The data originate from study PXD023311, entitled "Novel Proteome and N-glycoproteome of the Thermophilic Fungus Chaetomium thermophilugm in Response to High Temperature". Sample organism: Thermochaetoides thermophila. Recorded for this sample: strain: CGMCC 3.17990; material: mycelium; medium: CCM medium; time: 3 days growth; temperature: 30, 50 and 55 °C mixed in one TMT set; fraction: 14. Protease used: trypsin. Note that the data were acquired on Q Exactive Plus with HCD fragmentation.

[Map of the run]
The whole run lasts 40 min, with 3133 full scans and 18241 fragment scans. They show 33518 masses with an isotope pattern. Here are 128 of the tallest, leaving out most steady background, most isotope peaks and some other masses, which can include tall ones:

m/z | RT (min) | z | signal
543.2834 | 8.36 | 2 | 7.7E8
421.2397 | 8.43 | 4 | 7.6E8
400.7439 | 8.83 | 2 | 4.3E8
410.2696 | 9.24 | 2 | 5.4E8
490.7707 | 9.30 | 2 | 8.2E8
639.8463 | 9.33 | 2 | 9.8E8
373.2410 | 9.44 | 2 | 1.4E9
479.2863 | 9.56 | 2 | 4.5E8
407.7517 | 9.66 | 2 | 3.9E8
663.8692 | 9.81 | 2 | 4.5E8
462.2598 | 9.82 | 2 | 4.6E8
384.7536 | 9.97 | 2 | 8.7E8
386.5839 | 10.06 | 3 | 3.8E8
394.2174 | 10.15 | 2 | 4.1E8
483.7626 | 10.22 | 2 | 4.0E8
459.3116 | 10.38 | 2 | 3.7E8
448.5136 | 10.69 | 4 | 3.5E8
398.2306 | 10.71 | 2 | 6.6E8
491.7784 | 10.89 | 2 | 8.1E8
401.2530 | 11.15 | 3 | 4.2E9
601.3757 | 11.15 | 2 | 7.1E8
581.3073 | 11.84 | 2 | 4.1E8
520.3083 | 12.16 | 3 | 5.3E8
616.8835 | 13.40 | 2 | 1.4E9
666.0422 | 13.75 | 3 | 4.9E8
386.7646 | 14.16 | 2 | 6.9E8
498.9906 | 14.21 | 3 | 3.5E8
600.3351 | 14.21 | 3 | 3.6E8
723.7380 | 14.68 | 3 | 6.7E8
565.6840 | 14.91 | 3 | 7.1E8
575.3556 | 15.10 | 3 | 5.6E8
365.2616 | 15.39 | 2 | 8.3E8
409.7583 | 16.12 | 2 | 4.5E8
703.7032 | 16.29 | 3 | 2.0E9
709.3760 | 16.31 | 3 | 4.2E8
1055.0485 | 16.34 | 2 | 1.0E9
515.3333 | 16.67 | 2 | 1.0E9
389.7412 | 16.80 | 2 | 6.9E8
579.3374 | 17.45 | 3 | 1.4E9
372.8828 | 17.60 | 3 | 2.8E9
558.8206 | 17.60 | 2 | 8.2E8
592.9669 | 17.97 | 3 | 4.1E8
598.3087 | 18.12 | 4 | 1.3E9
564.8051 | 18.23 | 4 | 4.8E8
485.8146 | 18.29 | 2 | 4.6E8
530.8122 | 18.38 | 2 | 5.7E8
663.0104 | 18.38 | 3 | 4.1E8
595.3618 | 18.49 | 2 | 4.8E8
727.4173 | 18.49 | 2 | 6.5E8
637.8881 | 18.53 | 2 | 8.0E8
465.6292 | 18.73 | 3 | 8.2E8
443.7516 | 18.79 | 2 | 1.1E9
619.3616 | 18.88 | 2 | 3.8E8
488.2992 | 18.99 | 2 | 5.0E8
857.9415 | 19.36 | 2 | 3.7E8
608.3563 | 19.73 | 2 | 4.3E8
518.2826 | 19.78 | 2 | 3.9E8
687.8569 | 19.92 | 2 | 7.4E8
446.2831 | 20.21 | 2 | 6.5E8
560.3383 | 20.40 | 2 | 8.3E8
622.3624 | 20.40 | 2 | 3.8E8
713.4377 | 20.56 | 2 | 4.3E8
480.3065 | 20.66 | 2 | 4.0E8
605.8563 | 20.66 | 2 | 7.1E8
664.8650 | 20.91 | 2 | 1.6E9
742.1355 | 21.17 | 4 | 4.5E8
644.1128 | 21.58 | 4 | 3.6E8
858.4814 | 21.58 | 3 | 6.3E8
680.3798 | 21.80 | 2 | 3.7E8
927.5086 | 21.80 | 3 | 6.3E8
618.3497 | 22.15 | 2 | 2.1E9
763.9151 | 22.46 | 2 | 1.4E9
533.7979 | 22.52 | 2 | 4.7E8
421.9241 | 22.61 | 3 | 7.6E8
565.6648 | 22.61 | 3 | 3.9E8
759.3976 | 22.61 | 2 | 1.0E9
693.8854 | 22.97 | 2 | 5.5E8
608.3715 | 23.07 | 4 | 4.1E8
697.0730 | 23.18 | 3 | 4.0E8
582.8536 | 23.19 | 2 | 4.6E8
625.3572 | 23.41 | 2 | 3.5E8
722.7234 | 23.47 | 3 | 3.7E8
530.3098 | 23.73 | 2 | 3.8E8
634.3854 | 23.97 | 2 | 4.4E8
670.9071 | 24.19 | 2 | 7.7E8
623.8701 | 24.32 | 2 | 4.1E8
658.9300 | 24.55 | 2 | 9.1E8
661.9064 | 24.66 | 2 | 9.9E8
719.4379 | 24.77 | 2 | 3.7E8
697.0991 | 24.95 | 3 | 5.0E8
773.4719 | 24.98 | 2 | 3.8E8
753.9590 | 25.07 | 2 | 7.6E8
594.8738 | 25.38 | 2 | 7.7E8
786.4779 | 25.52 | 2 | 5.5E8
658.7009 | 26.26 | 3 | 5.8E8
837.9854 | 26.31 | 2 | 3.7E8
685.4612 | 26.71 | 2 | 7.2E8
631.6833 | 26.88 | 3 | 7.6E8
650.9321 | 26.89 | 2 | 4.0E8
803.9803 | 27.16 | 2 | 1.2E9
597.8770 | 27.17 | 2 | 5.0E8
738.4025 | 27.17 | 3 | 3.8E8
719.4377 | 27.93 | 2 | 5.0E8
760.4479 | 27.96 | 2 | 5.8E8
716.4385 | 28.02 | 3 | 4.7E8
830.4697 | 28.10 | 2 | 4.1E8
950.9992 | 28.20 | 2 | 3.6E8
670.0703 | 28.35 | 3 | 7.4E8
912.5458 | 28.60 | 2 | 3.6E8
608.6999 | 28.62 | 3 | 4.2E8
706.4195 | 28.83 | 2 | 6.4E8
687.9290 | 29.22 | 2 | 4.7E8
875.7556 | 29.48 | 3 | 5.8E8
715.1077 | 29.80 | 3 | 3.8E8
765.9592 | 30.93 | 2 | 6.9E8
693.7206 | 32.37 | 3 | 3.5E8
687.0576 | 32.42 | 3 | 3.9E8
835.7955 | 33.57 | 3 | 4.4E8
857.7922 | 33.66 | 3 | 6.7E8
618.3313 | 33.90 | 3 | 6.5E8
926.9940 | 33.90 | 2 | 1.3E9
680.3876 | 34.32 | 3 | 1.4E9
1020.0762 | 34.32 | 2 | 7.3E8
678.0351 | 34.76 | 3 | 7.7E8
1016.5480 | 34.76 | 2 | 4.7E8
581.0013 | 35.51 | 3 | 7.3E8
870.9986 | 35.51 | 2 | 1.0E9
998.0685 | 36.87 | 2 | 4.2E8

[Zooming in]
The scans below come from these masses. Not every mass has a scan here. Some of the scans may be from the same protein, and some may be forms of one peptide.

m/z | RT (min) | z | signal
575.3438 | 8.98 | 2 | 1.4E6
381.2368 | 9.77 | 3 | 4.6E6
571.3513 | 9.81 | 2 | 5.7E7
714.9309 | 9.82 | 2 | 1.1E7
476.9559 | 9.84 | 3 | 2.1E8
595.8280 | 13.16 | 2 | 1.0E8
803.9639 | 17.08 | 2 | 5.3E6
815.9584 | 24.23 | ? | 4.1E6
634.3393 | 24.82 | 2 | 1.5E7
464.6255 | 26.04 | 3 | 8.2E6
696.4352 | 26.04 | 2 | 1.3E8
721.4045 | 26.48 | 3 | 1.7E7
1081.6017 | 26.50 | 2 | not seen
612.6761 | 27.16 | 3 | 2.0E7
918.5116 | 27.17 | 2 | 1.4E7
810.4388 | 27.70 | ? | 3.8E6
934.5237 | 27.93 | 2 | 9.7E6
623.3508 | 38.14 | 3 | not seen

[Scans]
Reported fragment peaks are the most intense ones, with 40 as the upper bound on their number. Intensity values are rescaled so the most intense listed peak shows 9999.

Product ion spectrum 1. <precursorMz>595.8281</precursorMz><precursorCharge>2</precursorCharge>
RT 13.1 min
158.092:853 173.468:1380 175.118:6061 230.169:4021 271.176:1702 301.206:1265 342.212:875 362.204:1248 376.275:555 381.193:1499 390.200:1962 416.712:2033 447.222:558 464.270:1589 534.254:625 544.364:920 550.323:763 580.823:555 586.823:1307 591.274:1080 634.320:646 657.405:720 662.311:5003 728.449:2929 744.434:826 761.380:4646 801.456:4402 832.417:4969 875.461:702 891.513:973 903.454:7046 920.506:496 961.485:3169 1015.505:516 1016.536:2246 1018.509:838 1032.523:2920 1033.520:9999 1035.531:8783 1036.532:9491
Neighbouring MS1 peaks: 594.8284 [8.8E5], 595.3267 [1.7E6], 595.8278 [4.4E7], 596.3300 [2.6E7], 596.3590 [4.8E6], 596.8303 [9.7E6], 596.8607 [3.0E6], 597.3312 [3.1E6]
Marked peaks:
ion	m/z
y1 +R	175.118
y7	657.405
y8 +S	744.434
y9 +G	801.456
b1 +[+229.1629]-C[+57.0215]	390.200
b2 +G	447.222
b3 +S	534.254
b4 +G	591.274
b5 +A	662.311
b6 +V	761.380
b7 +A	832.417
b8 +A	903.454
b9 +L	1016.536
y1-NH3	158.092
y2-NH3	271.176
y3-NH3	342.212
a1	362.204
a5	634.320
a8	875.461
parent-H2O²⁺	586.823
tag ion	230.169
Leading candidate: [+229.1629]-C[+57.0215]GSGAVAALR
ID confidence: very strong, 99%
Source protein: Saccharopine dehydrogenase [NAD(+), L-lysine-forming] (CTHT_0060440, G0SF14, Chaetomium thermophilum)

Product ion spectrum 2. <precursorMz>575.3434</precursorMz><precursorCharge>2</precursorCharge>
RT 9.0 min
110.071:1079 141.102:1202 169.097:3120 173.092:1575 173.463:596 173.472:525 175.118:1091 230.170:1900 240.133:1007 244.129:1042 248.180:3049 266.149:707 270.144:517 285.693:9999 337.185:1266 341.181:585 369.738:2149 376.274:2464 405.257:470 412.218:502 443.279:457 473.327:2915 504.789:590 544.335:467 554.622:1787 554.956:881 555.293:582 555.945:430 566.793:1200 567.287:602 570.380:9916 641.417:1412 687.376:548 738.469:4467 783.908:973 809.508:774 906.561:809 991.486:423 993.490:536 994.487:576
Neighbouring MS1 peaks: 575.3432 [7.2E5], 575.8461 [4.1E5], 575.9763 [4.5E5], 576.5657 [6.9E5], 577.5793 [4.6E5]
Marked peaks:
ion	m/z
y1 +K[+229.1629]	376.274
y2 +P	473.327
y3 +P	570.380
y4 +A	641.417
y5 +P	738.469
y5²⁺	369.738
y6 +A	809.508
y6²⁺	405.257
y7 +P	906.561
b2 +TA	173.092
b3 +A	244.129
b4 +P	341.181
b5 +A	412.218
internal AP-CO	141.102
internal AP	169.097
internal AAP	240.133
internal PAP	266.149
internal APAP	337.185
tag ion	230.170
Leading candidate: TAAPAPAPPK[+229.1629]
ID confidence: very strong, 99%
Source protein: dihydrolipoyllysine-residue succinyltransferase (CTHT_0048180, G0SAX9, Chaetomium thermophilum)

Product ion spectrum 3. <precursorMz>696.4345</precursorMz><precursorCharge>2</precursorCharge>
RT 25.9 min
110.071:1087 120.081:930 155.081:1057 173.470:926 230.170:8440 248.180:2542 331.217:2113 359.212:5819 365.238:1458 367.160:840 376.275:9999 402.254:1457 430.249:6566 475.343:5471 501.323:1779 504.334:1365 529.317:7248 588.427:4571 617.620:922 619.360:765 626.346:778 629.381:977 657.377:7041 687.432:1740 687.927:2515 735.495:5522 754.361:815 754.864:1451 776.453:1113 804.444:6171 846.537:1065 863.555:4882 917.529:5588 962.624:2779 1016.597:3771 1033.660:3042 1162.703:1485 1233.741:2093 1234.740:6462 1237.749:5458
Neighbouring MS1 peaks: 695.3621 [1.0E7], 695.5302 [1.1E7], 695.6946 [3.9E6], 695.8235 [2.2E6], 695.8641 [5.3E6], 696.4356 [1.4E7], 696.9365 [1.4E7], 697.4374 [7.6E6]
Marked peaks:
ion	m/z
y1 +K[+229.1629]	376.275
y2 +V	475.343
y3 +L	588.427
y4 +F	735.495
y5 +Q	863.555
y6 +V	962.624
y7 +A	1033.660
b1 +[+229.1629]-E	359.212
b2 +A	430.249
b3 +V	529.317
b4 +Q	657.377
b5 +F	804.444
b6 +L	917.529
b7 +V	1016.597
a1	331.217
a2	402.254
a3	501.323
a4	629.381
a5	776.453
parent-H2O²⁺	687.432
parent-NH3²⁺	687.927
immonium F	120.081
tag ion	230.170
Leading candidate: [+229.1629]-EAVQFLVK[+229.1629]
ID confidence: very strong, 99%
Source protein: dihydrolipoyllysine-residue succinyltransferase (CTHT_0048180, G0SAX9, Chaetomium thermophilum)

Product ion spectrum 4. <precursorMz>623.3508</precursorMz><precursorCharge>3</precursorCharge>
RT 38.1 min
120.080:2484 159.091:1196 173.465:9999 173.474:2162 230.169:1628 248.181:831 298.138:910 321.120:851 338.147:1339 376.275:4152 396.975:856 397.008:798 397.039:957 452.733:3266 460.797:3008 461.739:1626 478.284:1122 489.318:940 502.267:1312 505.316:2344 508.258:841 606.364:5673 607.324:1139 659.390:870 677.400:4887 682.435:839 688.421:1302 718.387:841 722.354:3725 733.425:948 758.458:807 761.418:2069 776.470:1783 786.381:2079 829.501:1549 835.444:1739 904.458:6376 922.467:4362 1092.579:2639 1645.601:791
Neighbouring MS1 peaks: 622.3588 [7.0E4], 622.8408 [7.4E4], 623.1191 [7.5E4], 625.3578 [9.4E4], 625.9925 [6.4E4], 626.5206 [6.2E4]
Marked peaks:
ion	m/z
y1 +K[+229.1629]	376.275
y2 +E	505.316
y3 +T	606.364
y4 +A	677.400
y5 +V	776.470
b2 +[+229.1629]-DY	508.258
b3 +V	607.324
b4 +D	722.354
b5 +I	835.444
b6 +S	922.467
b8 +VA	1092.579
y4-H2O	659.390
y5-H2O	758.458
y6-H2O	829.501
b6-H2O	904.458
tag ion	230.169
Leading candidate: [+229.1629]-DYVDISVAVATEK[+229.1629]
ID confidence: very strong, 99%
Source protein: dihydrolipoyllysine-residue succinyltransferase (CTHT_0048180, G0SAX9, Chaetomium thermophilum)

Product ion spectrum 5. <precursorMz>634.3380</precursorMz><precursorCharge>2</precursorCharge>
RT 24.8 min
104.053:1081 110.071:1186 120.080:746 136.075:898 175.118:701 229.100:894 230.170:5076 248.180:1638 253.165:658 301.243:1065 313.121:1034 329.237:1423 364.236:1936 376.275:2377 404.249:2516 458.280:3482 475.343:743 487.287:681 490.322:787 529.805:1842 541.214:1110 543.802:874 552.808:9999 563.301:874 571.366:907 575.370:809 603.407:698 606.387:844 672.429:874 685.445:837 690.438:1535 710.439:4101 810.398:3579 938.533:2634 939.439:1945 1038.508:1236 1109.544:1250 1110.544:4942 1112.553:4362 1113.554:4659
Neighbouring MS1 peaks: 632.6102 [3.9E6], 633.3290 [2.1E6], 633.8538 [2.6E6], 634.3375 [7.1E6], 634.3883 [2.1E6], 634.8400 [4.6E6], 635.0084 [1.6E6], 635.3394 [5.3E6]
Marked peaks:
ion	m/z
y2 +MY	313.121
y4 +PM	541.214
y6 +IR	810.398
y7 +E	939.439
b1 +[+229.1629]-V	329.237
b2 +E	458.280
b3 +I	571.366
b4²⁺ +R	364.236
b7²⁺ +PMM	543.802
b4-NH3	710.439
b5-NH3²⁺	404.249
b6-NH3	938.533
a1	301.243
immonium M	104.053
immonium Y	136.075
tag ion	230.170
Leading candidate: [+229.1629]-VEIRPMMY
ID confidence: very strong, 99%
Source protein: dihydrolipoyllysine-residue succinyltransferase (CTHT_0048180, G0SAX9, Chaetomium thermophilum)

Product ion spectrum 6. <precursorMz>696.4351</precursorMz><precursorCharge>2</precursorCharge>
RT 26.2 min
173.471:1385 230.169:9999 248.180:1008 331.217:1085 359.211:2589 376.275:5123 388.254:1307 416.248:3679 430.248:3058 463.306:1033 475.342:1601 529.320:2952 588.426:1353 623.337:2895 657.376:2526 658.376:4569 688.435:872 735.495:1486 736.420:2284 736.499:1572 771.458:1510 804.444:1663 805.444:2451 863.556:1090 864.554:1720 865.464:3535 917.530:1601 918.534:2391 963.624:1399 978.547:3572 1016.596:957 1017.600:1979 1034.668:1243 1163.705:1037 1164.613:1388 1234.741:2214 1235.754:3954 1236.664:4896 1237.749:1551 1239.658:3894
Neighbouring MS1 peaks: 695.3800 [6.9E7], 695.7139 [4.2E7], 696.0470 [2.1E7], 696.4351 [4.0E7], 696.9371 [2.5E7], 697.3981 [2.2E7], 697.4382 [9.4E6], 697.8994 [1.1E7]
Same precursor as scan 3 and at about the same time. The peaks in common include scan 3's b5, b6, b7, y1, y2, y3, y4 and y5.
Marked peaks:
ion	m/z
y1 +K[+229.1629]	376.275
y2 +V	475.342
y3 +L	588.426
y4 +F	735.495
y5 +Q	863.556
b1 +[+229.1629]-E	359.211
b2 +A	430.248
b3 +V	529.320
b4 +Q	657.376
b5 +F	804.444
b6 +L	917.530
b7 +V	1016.596
a1	331.217
tag ion	230.169
Leading candidate: [+229.1629]-EAVQFLVK[+229.1629]
ID confidence: very strong, 99%
Source protein: dihydrolipoyllysine-residue succinyltransferase (CTHT_0048180, G0SAX9, Chaetomium thermophilum)

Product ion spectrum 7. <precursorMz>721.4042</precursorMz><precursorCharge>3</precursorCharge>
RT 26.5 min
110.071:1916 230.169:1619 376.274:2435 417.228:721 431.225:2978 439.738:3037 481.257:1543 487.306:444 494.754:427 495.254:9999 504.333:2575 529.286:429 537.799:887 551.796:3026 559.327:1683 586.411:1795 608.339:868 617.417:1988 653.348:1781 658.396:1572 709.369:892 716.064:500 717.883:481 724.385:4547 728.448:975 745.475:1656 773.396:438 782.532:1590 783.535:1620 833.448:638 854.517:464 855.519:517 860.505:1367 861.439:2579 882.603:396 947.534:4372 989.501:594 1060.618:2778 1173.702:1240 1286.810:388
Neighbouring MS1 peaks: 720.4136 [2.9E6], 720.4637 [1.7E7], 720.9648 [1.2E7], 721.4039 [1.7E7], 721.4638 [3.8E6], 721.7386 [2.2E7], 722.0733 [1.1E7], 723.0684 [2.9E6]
Marked peaks:
ion	m/z
y1 +K[+229.1629]	376.274
y2 +Q	504.333
y3 +L	617.417
y4 +Q	745.475
y5 +D	860.505
y6 +S	947.534
y7 +I	1060.618
y8 +I	1173.702
b3 +[+229.1629]-FFE	653.348
b4 +A	724.385
b5 +H	861.439
b5²⁺	431.225
b6 +Q	989.501
b6²⁺	495.254
b7²⁺ +I	551.796
b8²⁺ +I	608.339
b10²⁺ +SD	709.369
b11²⁺ +Q	773.396
y2-NH3	487.306
y4-NH3	728.448
a5	833.448
immonium H	110.071
tag ion	230.169
Leading candidate: [+229.1629]-FFEAHQIISDQLQK[+229.1629]
ID confidence: very strong, 99%
Source protein: Mitochondrial import inner membrane translocase subunit (CTHT_0073580, G0SHW2, Chaetomium thermophilum)
Likely also present: [+229.1629]-SLEVPVPLK[+229.1629]/2 at m/z 720.47, with b3 559.327, y3 586.411, b4 658.396, y5 782.532, b6 854.517

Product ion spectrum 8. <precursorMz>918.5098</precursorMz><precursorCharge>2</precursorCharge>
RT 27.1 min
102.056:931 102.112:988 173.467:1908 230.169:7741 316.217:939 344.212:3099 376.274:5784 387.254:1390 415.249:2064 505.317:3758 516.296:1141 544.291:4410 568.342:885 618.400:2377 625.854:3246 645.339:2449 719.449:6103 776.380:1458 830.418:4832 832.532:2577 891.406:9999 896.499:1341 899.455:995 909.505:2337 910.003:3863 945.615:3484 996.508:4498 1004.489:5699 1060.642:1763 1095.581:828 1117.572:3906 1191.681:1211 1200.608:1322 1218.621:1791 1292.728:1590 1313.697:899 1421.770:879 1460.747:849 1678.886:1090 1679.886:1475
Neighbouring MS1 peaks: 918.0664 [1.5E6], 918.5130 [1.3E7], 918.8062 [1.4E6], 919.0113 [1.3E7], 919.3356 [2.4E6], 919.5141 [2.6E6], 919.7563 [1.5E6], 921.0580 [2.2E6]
Marked peaks:
ion	m/z
y1 +K[+229.1629]	376.274
y2 +E	505.317
y3 +I	618.400
y4 +T	719.449
y5 +I	832.532
y6 +L	945.615
y7 +D	1060.642
y8 +M	1191.681
y9 +T	1292.728
y10 +E	1421.770
b1 +[+229.1629]-N	344.212
b2 +A	415.249
b3 +E	544.291
b4 +T	645.339
b5 +M	776.380
b6 +D	891.406
b7 +L	1004.489
b8 +I	1117.572
b9 +T	1218.621
b11 +IE	1460.747
b9-H2O	1200.608
b10-H2O	1313.697
a1	316.217
a2	387.254
a3	516.296
parent-H2O²⁺	909.505
parent-NH3²⁺	910.003
immonium E	102.056
tag ion	230.169
Leading candidate: [+229.1629]-NAETMDLITIEK[+229.1629]
ID confidence: very strong, 99%
Source protein: dihydrolipoyllysine-residue succinyltransferase (CTHT_0048180, G0SAX9, Chaetomium thermophilum)

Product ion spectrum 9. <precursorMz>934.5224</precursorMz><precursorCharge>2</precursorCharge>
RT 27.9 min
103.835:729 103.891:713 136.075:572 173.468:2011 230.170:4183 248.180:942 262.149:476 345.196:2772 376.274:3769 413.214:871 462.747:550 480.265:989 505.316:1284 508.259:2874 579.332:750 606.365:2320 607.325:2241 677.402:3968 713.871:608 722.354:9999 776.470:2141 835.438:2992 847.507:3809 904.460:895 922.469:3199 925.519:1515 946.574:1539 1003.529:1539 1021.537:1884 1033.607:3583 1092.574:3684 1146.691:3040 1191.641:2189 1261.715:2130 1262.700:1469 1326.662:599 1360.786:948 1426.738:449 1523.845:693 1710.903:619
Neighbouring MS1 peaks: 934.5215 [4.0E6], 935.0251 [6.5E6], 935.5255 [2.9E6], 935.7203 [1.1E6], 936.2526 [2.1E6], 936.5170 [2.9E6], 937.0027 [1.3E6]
Same neutral mass as scan 4, in a different charge state, but 10 min earlier. Shared peaks include scan 4's b5, b6, b8, y1, y2, y3, y4 and y5.
Marked peaks:
ion	m/z
y1 +K[+229.1629]	376.274
y2 +E	505.316
y3 +T	606.365
y4 +A	677.402
y5 +V	776.470
y6 +A	847.507
y7 +V	946.574
y8 +S	1033.607
y9 +I	1146.691
y10 +D	1261.715
y11 +V	1360.786
y12 +Y	1523.845
b1 +[+229.1629]-D	345.196
b2 +Y	508.259
b3 +V	607.325
b4 +D	722.354
b5 +I	835.438
b6 +S	922.469
b7 +V	1021.537
b8 +A	1092.574
b9 +V	1191.641
b6-H2O	904.460
b7-H2O	1003.529
a2	480.265
a3	579.332
parent-H2O²⁺	925.519
immonium Y	136.075
tag ion	230.170
Leading candidate: [+229.1629]-DYVDISVAVATEK[+229.1629]
ID confidence: very strong, 99%
Source protein: dihydrolipoyllysine-residue succinyltransferase (CTHT_0048180, G0SAX9, Chaetomium thermophilum)

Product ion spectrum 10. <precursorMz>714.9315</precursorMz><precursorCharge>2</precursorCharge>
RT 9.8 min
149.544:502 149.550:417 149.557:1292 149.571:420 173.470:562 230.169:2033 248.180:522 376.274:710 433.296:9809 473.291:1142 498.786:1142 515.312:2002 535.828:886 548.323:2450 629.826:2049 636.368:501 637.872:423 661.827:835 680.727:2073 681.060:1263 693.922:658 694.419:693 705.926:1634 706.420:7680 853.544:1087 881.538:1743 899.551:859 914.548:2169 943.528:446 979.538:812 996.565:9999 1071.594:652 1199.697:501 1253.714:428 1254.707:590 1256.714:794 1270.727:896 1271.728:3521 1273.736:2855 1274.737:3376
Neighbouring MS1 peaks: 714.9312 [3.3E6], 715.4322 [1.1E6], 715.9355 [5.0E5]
Marked peaks:
ion	m/z
y1 +K[+229.1629]	376.274
y2 +G	433.296
y3 +N[+0.9840]	548.323
y7	914.548
y8²⁺ +R	535.828
b2 +[+229.1629]-ER	515.312
b6	881.538
b7 +N[+0.9840]	996.565
b7²⁺	498.786
b7-NH3	979.538
a6	853.544
parent-H2O²⁺	705.926
parent-NH3²⁺	706.420
tag ion	230.169
Leading candidate: [+229.1629]-ERPVAVN[+0.9840]GK[+229.1629]
ID confidence: very strong, 98%
Source protein: dihydrolipoyllysine-residue succinyltransferase (CTHT_0048180, G0SAX9, Chaetomium thermophilum)

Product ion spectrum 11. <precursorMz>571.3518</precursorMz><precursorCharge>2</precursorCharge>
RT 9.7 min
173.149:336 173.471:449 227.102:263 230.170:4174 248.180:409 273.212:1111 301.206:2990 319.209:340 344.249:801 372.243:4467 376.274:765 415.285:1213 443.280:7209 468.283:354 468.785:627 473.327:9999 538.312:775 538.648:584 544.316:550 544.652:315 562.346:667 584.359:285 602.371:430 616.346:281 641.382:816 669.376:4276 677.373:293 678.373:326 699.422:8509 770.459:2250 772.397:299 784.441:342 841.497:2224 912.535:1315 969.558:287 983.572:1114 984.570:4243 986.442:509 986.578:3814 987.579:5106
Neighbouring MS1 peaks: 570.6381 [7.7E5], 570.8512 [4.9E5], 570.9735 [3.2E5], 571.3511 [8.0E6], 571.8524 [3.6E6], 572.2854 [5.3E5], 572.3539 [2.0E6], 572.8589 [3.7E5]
Marked peaks:
ion	m/z
y1 +K[+229.1629]	376.274
y2 +P	473.327
y3 +E	602.371
y4 +P	699.422
y5 +A	770.459
y6 +A	841.497
b1 +[+229.1629]-A	301.206
b2 +A	372.243
b3 +A	443.280
b5 +PE	669.376
y3-H2O	584.359
a1	273.212
a2	344.249
a3	415.285
a5	641.382
parent-H2O²⁺	562.346
internal PE	227.102
tag ion	230.170
Leading candidate: [+229.1629]-AAAPEPK[+229.1629]
ID confidence: very strong, 99%
Source protein: dihydrolipoyllysine-residue succinyltransferase (CTHT_0048180, G0SAX9, Chaetomium thermophilum)

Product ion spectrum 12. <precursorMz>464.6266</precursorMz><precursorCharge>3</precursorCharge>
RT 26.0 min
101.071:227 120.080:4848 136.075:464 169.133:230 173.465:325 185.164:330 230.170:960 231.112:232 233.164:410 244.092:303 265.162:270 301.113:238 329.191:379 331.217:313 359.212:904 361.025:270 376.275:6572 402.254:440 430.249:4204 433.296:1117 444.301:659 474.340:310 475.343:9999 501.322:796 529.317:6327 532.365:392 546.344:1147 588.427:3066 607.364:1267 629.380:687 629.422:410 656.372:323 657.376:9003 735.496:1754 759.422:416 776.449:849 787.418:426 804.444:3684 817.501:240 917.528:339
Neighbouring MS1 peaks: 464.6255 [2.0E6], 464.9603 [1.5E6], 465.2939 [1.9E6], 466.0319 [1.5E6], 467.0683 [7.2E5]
Same neutral mass as scan 6, at another charge and at about the same time. The peaks in common include that scan's b3, b4, b5, b6, y1, y2, y3 and y4.
Marked peaks:
ion	m/z
y1 +K[+229.1629]	376.275
y2 +V	475.343
y3 +L	588.427
y4 +F	735.496
b1 +[+229.1629]-E	359.212
b2 +A	430.249
b3 +V	529.317
b4 +Q	657.376
b5 +F	804.444
b6 +L	917.528
b5-NH3	787.418
a1	331.217
a2	402.254
a3	501.322
a4	629.380
a5	776.449
immonium Q	101.071
immonium F	120.080
tag ion	230.170
Leading candidate: [+229.1629]-EAVQFLVK[+229.1629]
ID confidence: very strong, 99%
Source protein: dihydrolipoyllysine-residue succinyltransferase (CTHT_0048180, G0SAX9, Chaetomium thermophilum)

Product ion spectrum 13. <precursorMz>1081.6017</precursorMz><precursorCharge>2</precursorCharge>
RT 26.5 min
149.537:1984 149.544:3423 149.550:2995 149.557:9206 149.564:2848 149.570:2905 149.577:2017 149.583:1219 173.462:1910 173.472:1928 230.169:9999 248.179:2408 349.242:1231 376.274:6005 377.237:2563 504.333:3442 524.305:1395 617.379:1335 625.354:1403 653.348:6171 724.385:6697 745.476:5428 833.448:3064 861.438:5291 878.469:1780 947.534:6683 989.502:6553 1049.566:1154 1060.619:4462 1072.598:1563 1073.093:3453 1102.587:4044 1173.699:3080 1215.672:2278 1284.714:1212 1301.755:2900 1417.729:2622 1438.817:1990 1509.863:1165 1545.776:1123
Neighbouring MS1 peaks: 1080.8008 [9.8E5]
The same neutral mass as scan 7, in a different charge state and at about the same time. Shared peaks include that scan's b5, b6, y1, y2, y4, y6, y7 and y8.
Marked peaks:
ion	m/z
y1 +K[+229.1629]	376.274
y2 +Q	504.333
y4 +QL	745.476
y6 +SD	947.534
y7 +I	1060.619
y8 +I	1173.699
y9 +Q	1301.755
y10 +H	1438.817
y11 +A	1509.863
b1 +[+229.1629]-F	377.237
b2 +F	524.305
b3 +E	653.348
b4 +A	724.385
b5 +H	861.438
b6 +Q	989.502
b7 +I	1102.587
b8 +I	1215.672
b10 +SD	1417.729
b11 +Q	1545.776
a1	349.242
a3	625.354
a5	833.448
parent-H2O²⁺	1072.598
parent-NH3²⁺	1073.093
tag ion	230.169
Leading candidate: [+229.1629]-FFEAHQIISDQLQK[+229.1629]
ID confidence: very strong, 99%
Source protein: Mitochondrial import inner membrane translocase subunit (CTHT_0073580, G0SHW2, Chaetomium thermophilum)

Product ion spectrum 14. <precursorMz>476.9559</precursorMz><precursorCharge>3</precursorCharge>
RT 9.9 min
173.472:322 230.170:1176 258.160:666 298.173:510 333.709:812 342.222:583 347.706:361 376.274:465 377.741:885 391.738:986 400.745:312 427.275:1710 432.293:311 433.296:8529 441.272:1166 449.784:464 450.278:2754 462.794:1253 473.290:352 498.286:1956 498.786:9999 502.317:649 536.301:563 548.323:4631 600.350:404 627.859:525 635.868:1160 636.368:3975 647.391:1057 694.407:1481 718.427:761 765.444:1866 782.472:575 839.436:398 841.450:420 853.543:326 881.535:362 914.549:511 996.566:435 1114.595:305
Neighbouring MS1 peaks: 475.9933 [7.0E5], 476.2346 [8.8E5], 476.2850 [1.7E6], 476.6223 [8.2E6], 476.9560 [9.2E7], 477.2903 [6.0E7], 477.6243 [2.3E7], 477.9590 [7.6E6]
The same neutral mass as scan 10, at another charge and at about the same time. Recurring here: that scan's b6, b7, b7²⁺, y1, y2, y3 and y7.
Marked peaks:
ion	m/z
y1 +K[+229.1629]	376.274
y2 +G	433.296
y3 +N[+0.9840]	548.323
y4 +V	647.391
y5 +A	718.427
y7 +PV	914.549
b2²⁺ +[+229.1629]-ER	258.160
b5 +PVA	782.472
b5²⁺	391.738
b6 +V	881.535
b6²⁺	441.272
b7 +N[+0.9840]	996.566
b7²⁺	498.786
b2-NH3	498.286
b3-NH3²⁺	298.173
b4-NH3	694.407
b4-NH3²⁺	347.706
b5-NH3	765.444
a6	853.543
tag ion	230.170
Leading candidate: [+229.1629]-ERPVAVN[+0.9840]GK[+229.1629]
ID confidence: very strong, 98%
Source protein: dihydrolipoyllysine-residue succinyltransferase (CTHT_0048180, G0SAX9, Chaetomium thermophilum)

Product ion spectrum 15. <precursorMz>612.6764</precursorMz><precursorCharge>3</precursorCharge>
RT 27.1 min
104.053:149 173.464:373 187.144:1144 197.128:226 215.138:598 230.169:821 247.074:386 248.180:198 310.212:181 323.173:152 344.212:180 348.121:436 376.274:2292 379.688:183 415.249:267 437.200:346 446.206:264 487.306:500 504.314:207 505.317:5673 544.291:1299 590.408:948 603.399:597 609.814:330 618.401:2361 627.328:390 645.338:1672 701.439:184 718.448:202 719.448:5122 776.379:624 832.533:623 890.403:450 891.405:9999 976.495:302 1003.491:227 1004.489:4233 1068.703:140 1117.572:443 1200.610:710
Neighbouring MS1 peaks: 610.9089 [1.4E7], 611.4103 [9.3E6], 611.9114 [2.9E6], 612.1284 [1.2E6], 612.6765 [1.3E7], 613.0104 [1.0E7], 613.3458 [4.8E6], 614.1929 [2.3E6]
Same neutral mass as scan 8, at another charge and at about the same time. The peaks in common include scan 8's b6, b7, b8, y1, y2, y3, y4 and y5.
Marked peaks:
ion	m/z
y1 +K[+229.1629]	376.274
y2 +E	505.317
y3 +I	618.401
y4 +T	719.448
y5 +I	832.533
b1 +[+229.1629]-N	344.212
b2 +A	415.249
b3 +E	544.291
b4 +T	645.338
b5 +M	776.379
b6 +D	891.405
b7 +L	1004.489
b8 +I	1117.572
y2-H2O	487.306
y4-H2O	701.439
b4-H2O	627.328
b9-H2O	1200.610
a7	976.495
internal IT-CO	187.144
internal IT-H2O	197.128
internal IT	215.138
internal MD	247.074
internal TMD	348.121
immonium M	104.053
tag ion	230.169
Leading candidate: [+229.1629]-NAETMDLITIEK[+229.1629]
ID confidence: very strong, 99%
Source protein: dihydrolipoyllysine-residue succinyltransferase (CTHT_0048180, G0SAX9, Chaetomium thermophilum)

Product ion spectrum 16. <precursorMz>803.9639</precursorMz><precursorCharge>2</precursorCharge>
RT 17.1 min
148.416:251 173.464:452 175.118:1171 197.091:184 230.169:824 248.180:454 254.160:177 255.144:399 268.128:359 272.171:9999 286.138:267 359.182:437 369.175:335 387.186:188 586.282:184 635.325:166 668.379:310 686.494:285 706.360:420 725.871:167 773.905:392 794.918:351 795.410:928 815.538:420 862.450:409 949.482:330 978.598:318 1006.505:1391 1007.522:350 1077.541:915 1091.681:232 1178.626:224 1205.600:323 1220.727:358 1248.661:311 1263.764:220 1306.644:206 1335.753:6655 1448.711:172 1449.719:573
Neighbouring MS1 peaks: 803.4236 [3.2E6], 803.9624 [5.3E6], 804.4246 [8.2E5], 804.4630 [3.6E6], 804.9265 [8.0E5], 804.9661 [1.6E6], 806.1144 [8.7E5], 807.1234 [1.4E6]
Marked peaks:
ion	m/z
y1 +R	175.118
y2 +P	272.171
b2 +[+229.1629]-VK[+229.1629]	686.494
b3 +E	815.538
b4 +Y	978.598
b5 +I	1091.681
b6 +E	1220.727
b7 +D	1335.753
b7²⁺	668.379
y2-H2O	254.160
y2-NH3	255.144
tag ion	230.169
Leading candidate: [+229.1629]-VK[+229.1629]EYIEDPR
ID confidence: very strong, 99%
Source protein: dihydrolipoyllysine-residue succinyltransferase (CTHT_0048180, G0SAX9, Chaetomium thermophilum)

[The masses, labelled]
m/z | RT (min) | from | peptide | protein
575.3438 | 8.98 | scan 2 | TAAPAPAPPK[+229.1629] | dihydrolipoyllysine-residue succinyltransferase (G0SAX9)
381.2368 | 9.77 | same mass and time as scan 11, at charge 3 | [+229.1629]-AAAPEPK[+229.1629] | dihydrolipoyllysine-residue succinyltransferase (G0SAX9)
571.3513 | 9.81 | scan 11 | [+229.1629]-AAAPEPK[+229.1629] | dihydrolipoyllysine-residue succinyltransferase (G0SAX9)
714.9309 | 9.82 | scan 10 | [+229.1629]-ERPVAVN[+0.9840]GK[+229.1629] | dihydrolipoyllysine-residue succinyltransferase (G0SAX9)
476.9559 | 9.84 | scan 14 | [+229.1629]-ERPVAVN[+0.9840]GK[+229.1629] | dihydrolipoyllysine-residue succinyltransferase (G0SAX9)
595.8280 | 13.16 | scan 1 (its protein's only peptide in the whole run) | [+229.1629]-C[+57.0215]GSGAVAALR | Saccharopine dehydrogenase [NAD(+), L-lysine-forming] (G0SF14) (rests on one peptide)
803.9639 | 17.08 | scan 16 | [+229.1629]-VK[+229.1629]EYIEDPR | dihydrolipoyllysine-residue succinyltransferase (G0SAX9)
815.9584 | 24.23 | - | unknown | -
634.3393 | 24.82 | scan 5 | [+229.1629]-VEIRPMMY | dihydrolipoyllysine-residue succinyltransferase (G0SAX9)
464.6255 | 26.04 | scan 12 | [+229.1629]-EAVQFLVK[+229.1629] | dihydrolipoyllysine-residue succinyltransferase (G0SAX9)
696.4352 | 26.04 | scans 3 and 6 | [+229.1629]-EAVQFLVK[+229.1629] | dihydrolipoyllysine-residue succinyltransferase (G0SAX9)
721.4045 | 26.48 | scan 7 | [+229.1629]-FFEAHQIISDQLQK[+229.1629] | Mitochondrial import inner membrane translocase subunit (G0SHW2)
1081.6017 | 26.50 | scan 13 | [+229.1629]-FFEAHQIISDQLQK[+229.1629] | Mitochondrial import inner membrane translocase subunit (G0SHW2)
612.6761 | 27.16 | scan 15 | [+229.1629]-NAETMDLITIEK[+229.1629] | dihydrolipoyllysine-residue succinyltransferase (G0SAX9)
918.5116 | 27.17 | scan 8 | [+229.1629]-NAETMDLITIEK[+229.1629] | dihydrolipoyllysine-residue succinyltransferase (G0SAX9)
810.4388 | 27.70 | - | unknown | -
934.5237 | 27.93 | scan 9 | [+229.1629]-DYVDISVAVATEK[+229.1629] | dihydrolipoyllysine-residue succinyltransferase (G0SAX9)
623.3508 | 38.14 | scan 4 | [+229.1629]-DYVDISVAVATEK[+229.1629] | dihydrolipoyllysine-residue succinyltransferase (G0SAX9)

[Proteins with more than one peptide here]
- Scans 2, 3, 4, 5, 6, 8, 9, 10, 11, 12, 14, 15 and 16: 8 peptides of dihydrolipoyllysine-residue succinyltransferase (CTHT_0048180, G0SAX9, Chaetomium thermophilum). These scans cover residues 131-137, 154-163, 282-294, 303-314, 370-386 and 400-416 of its 420 residues.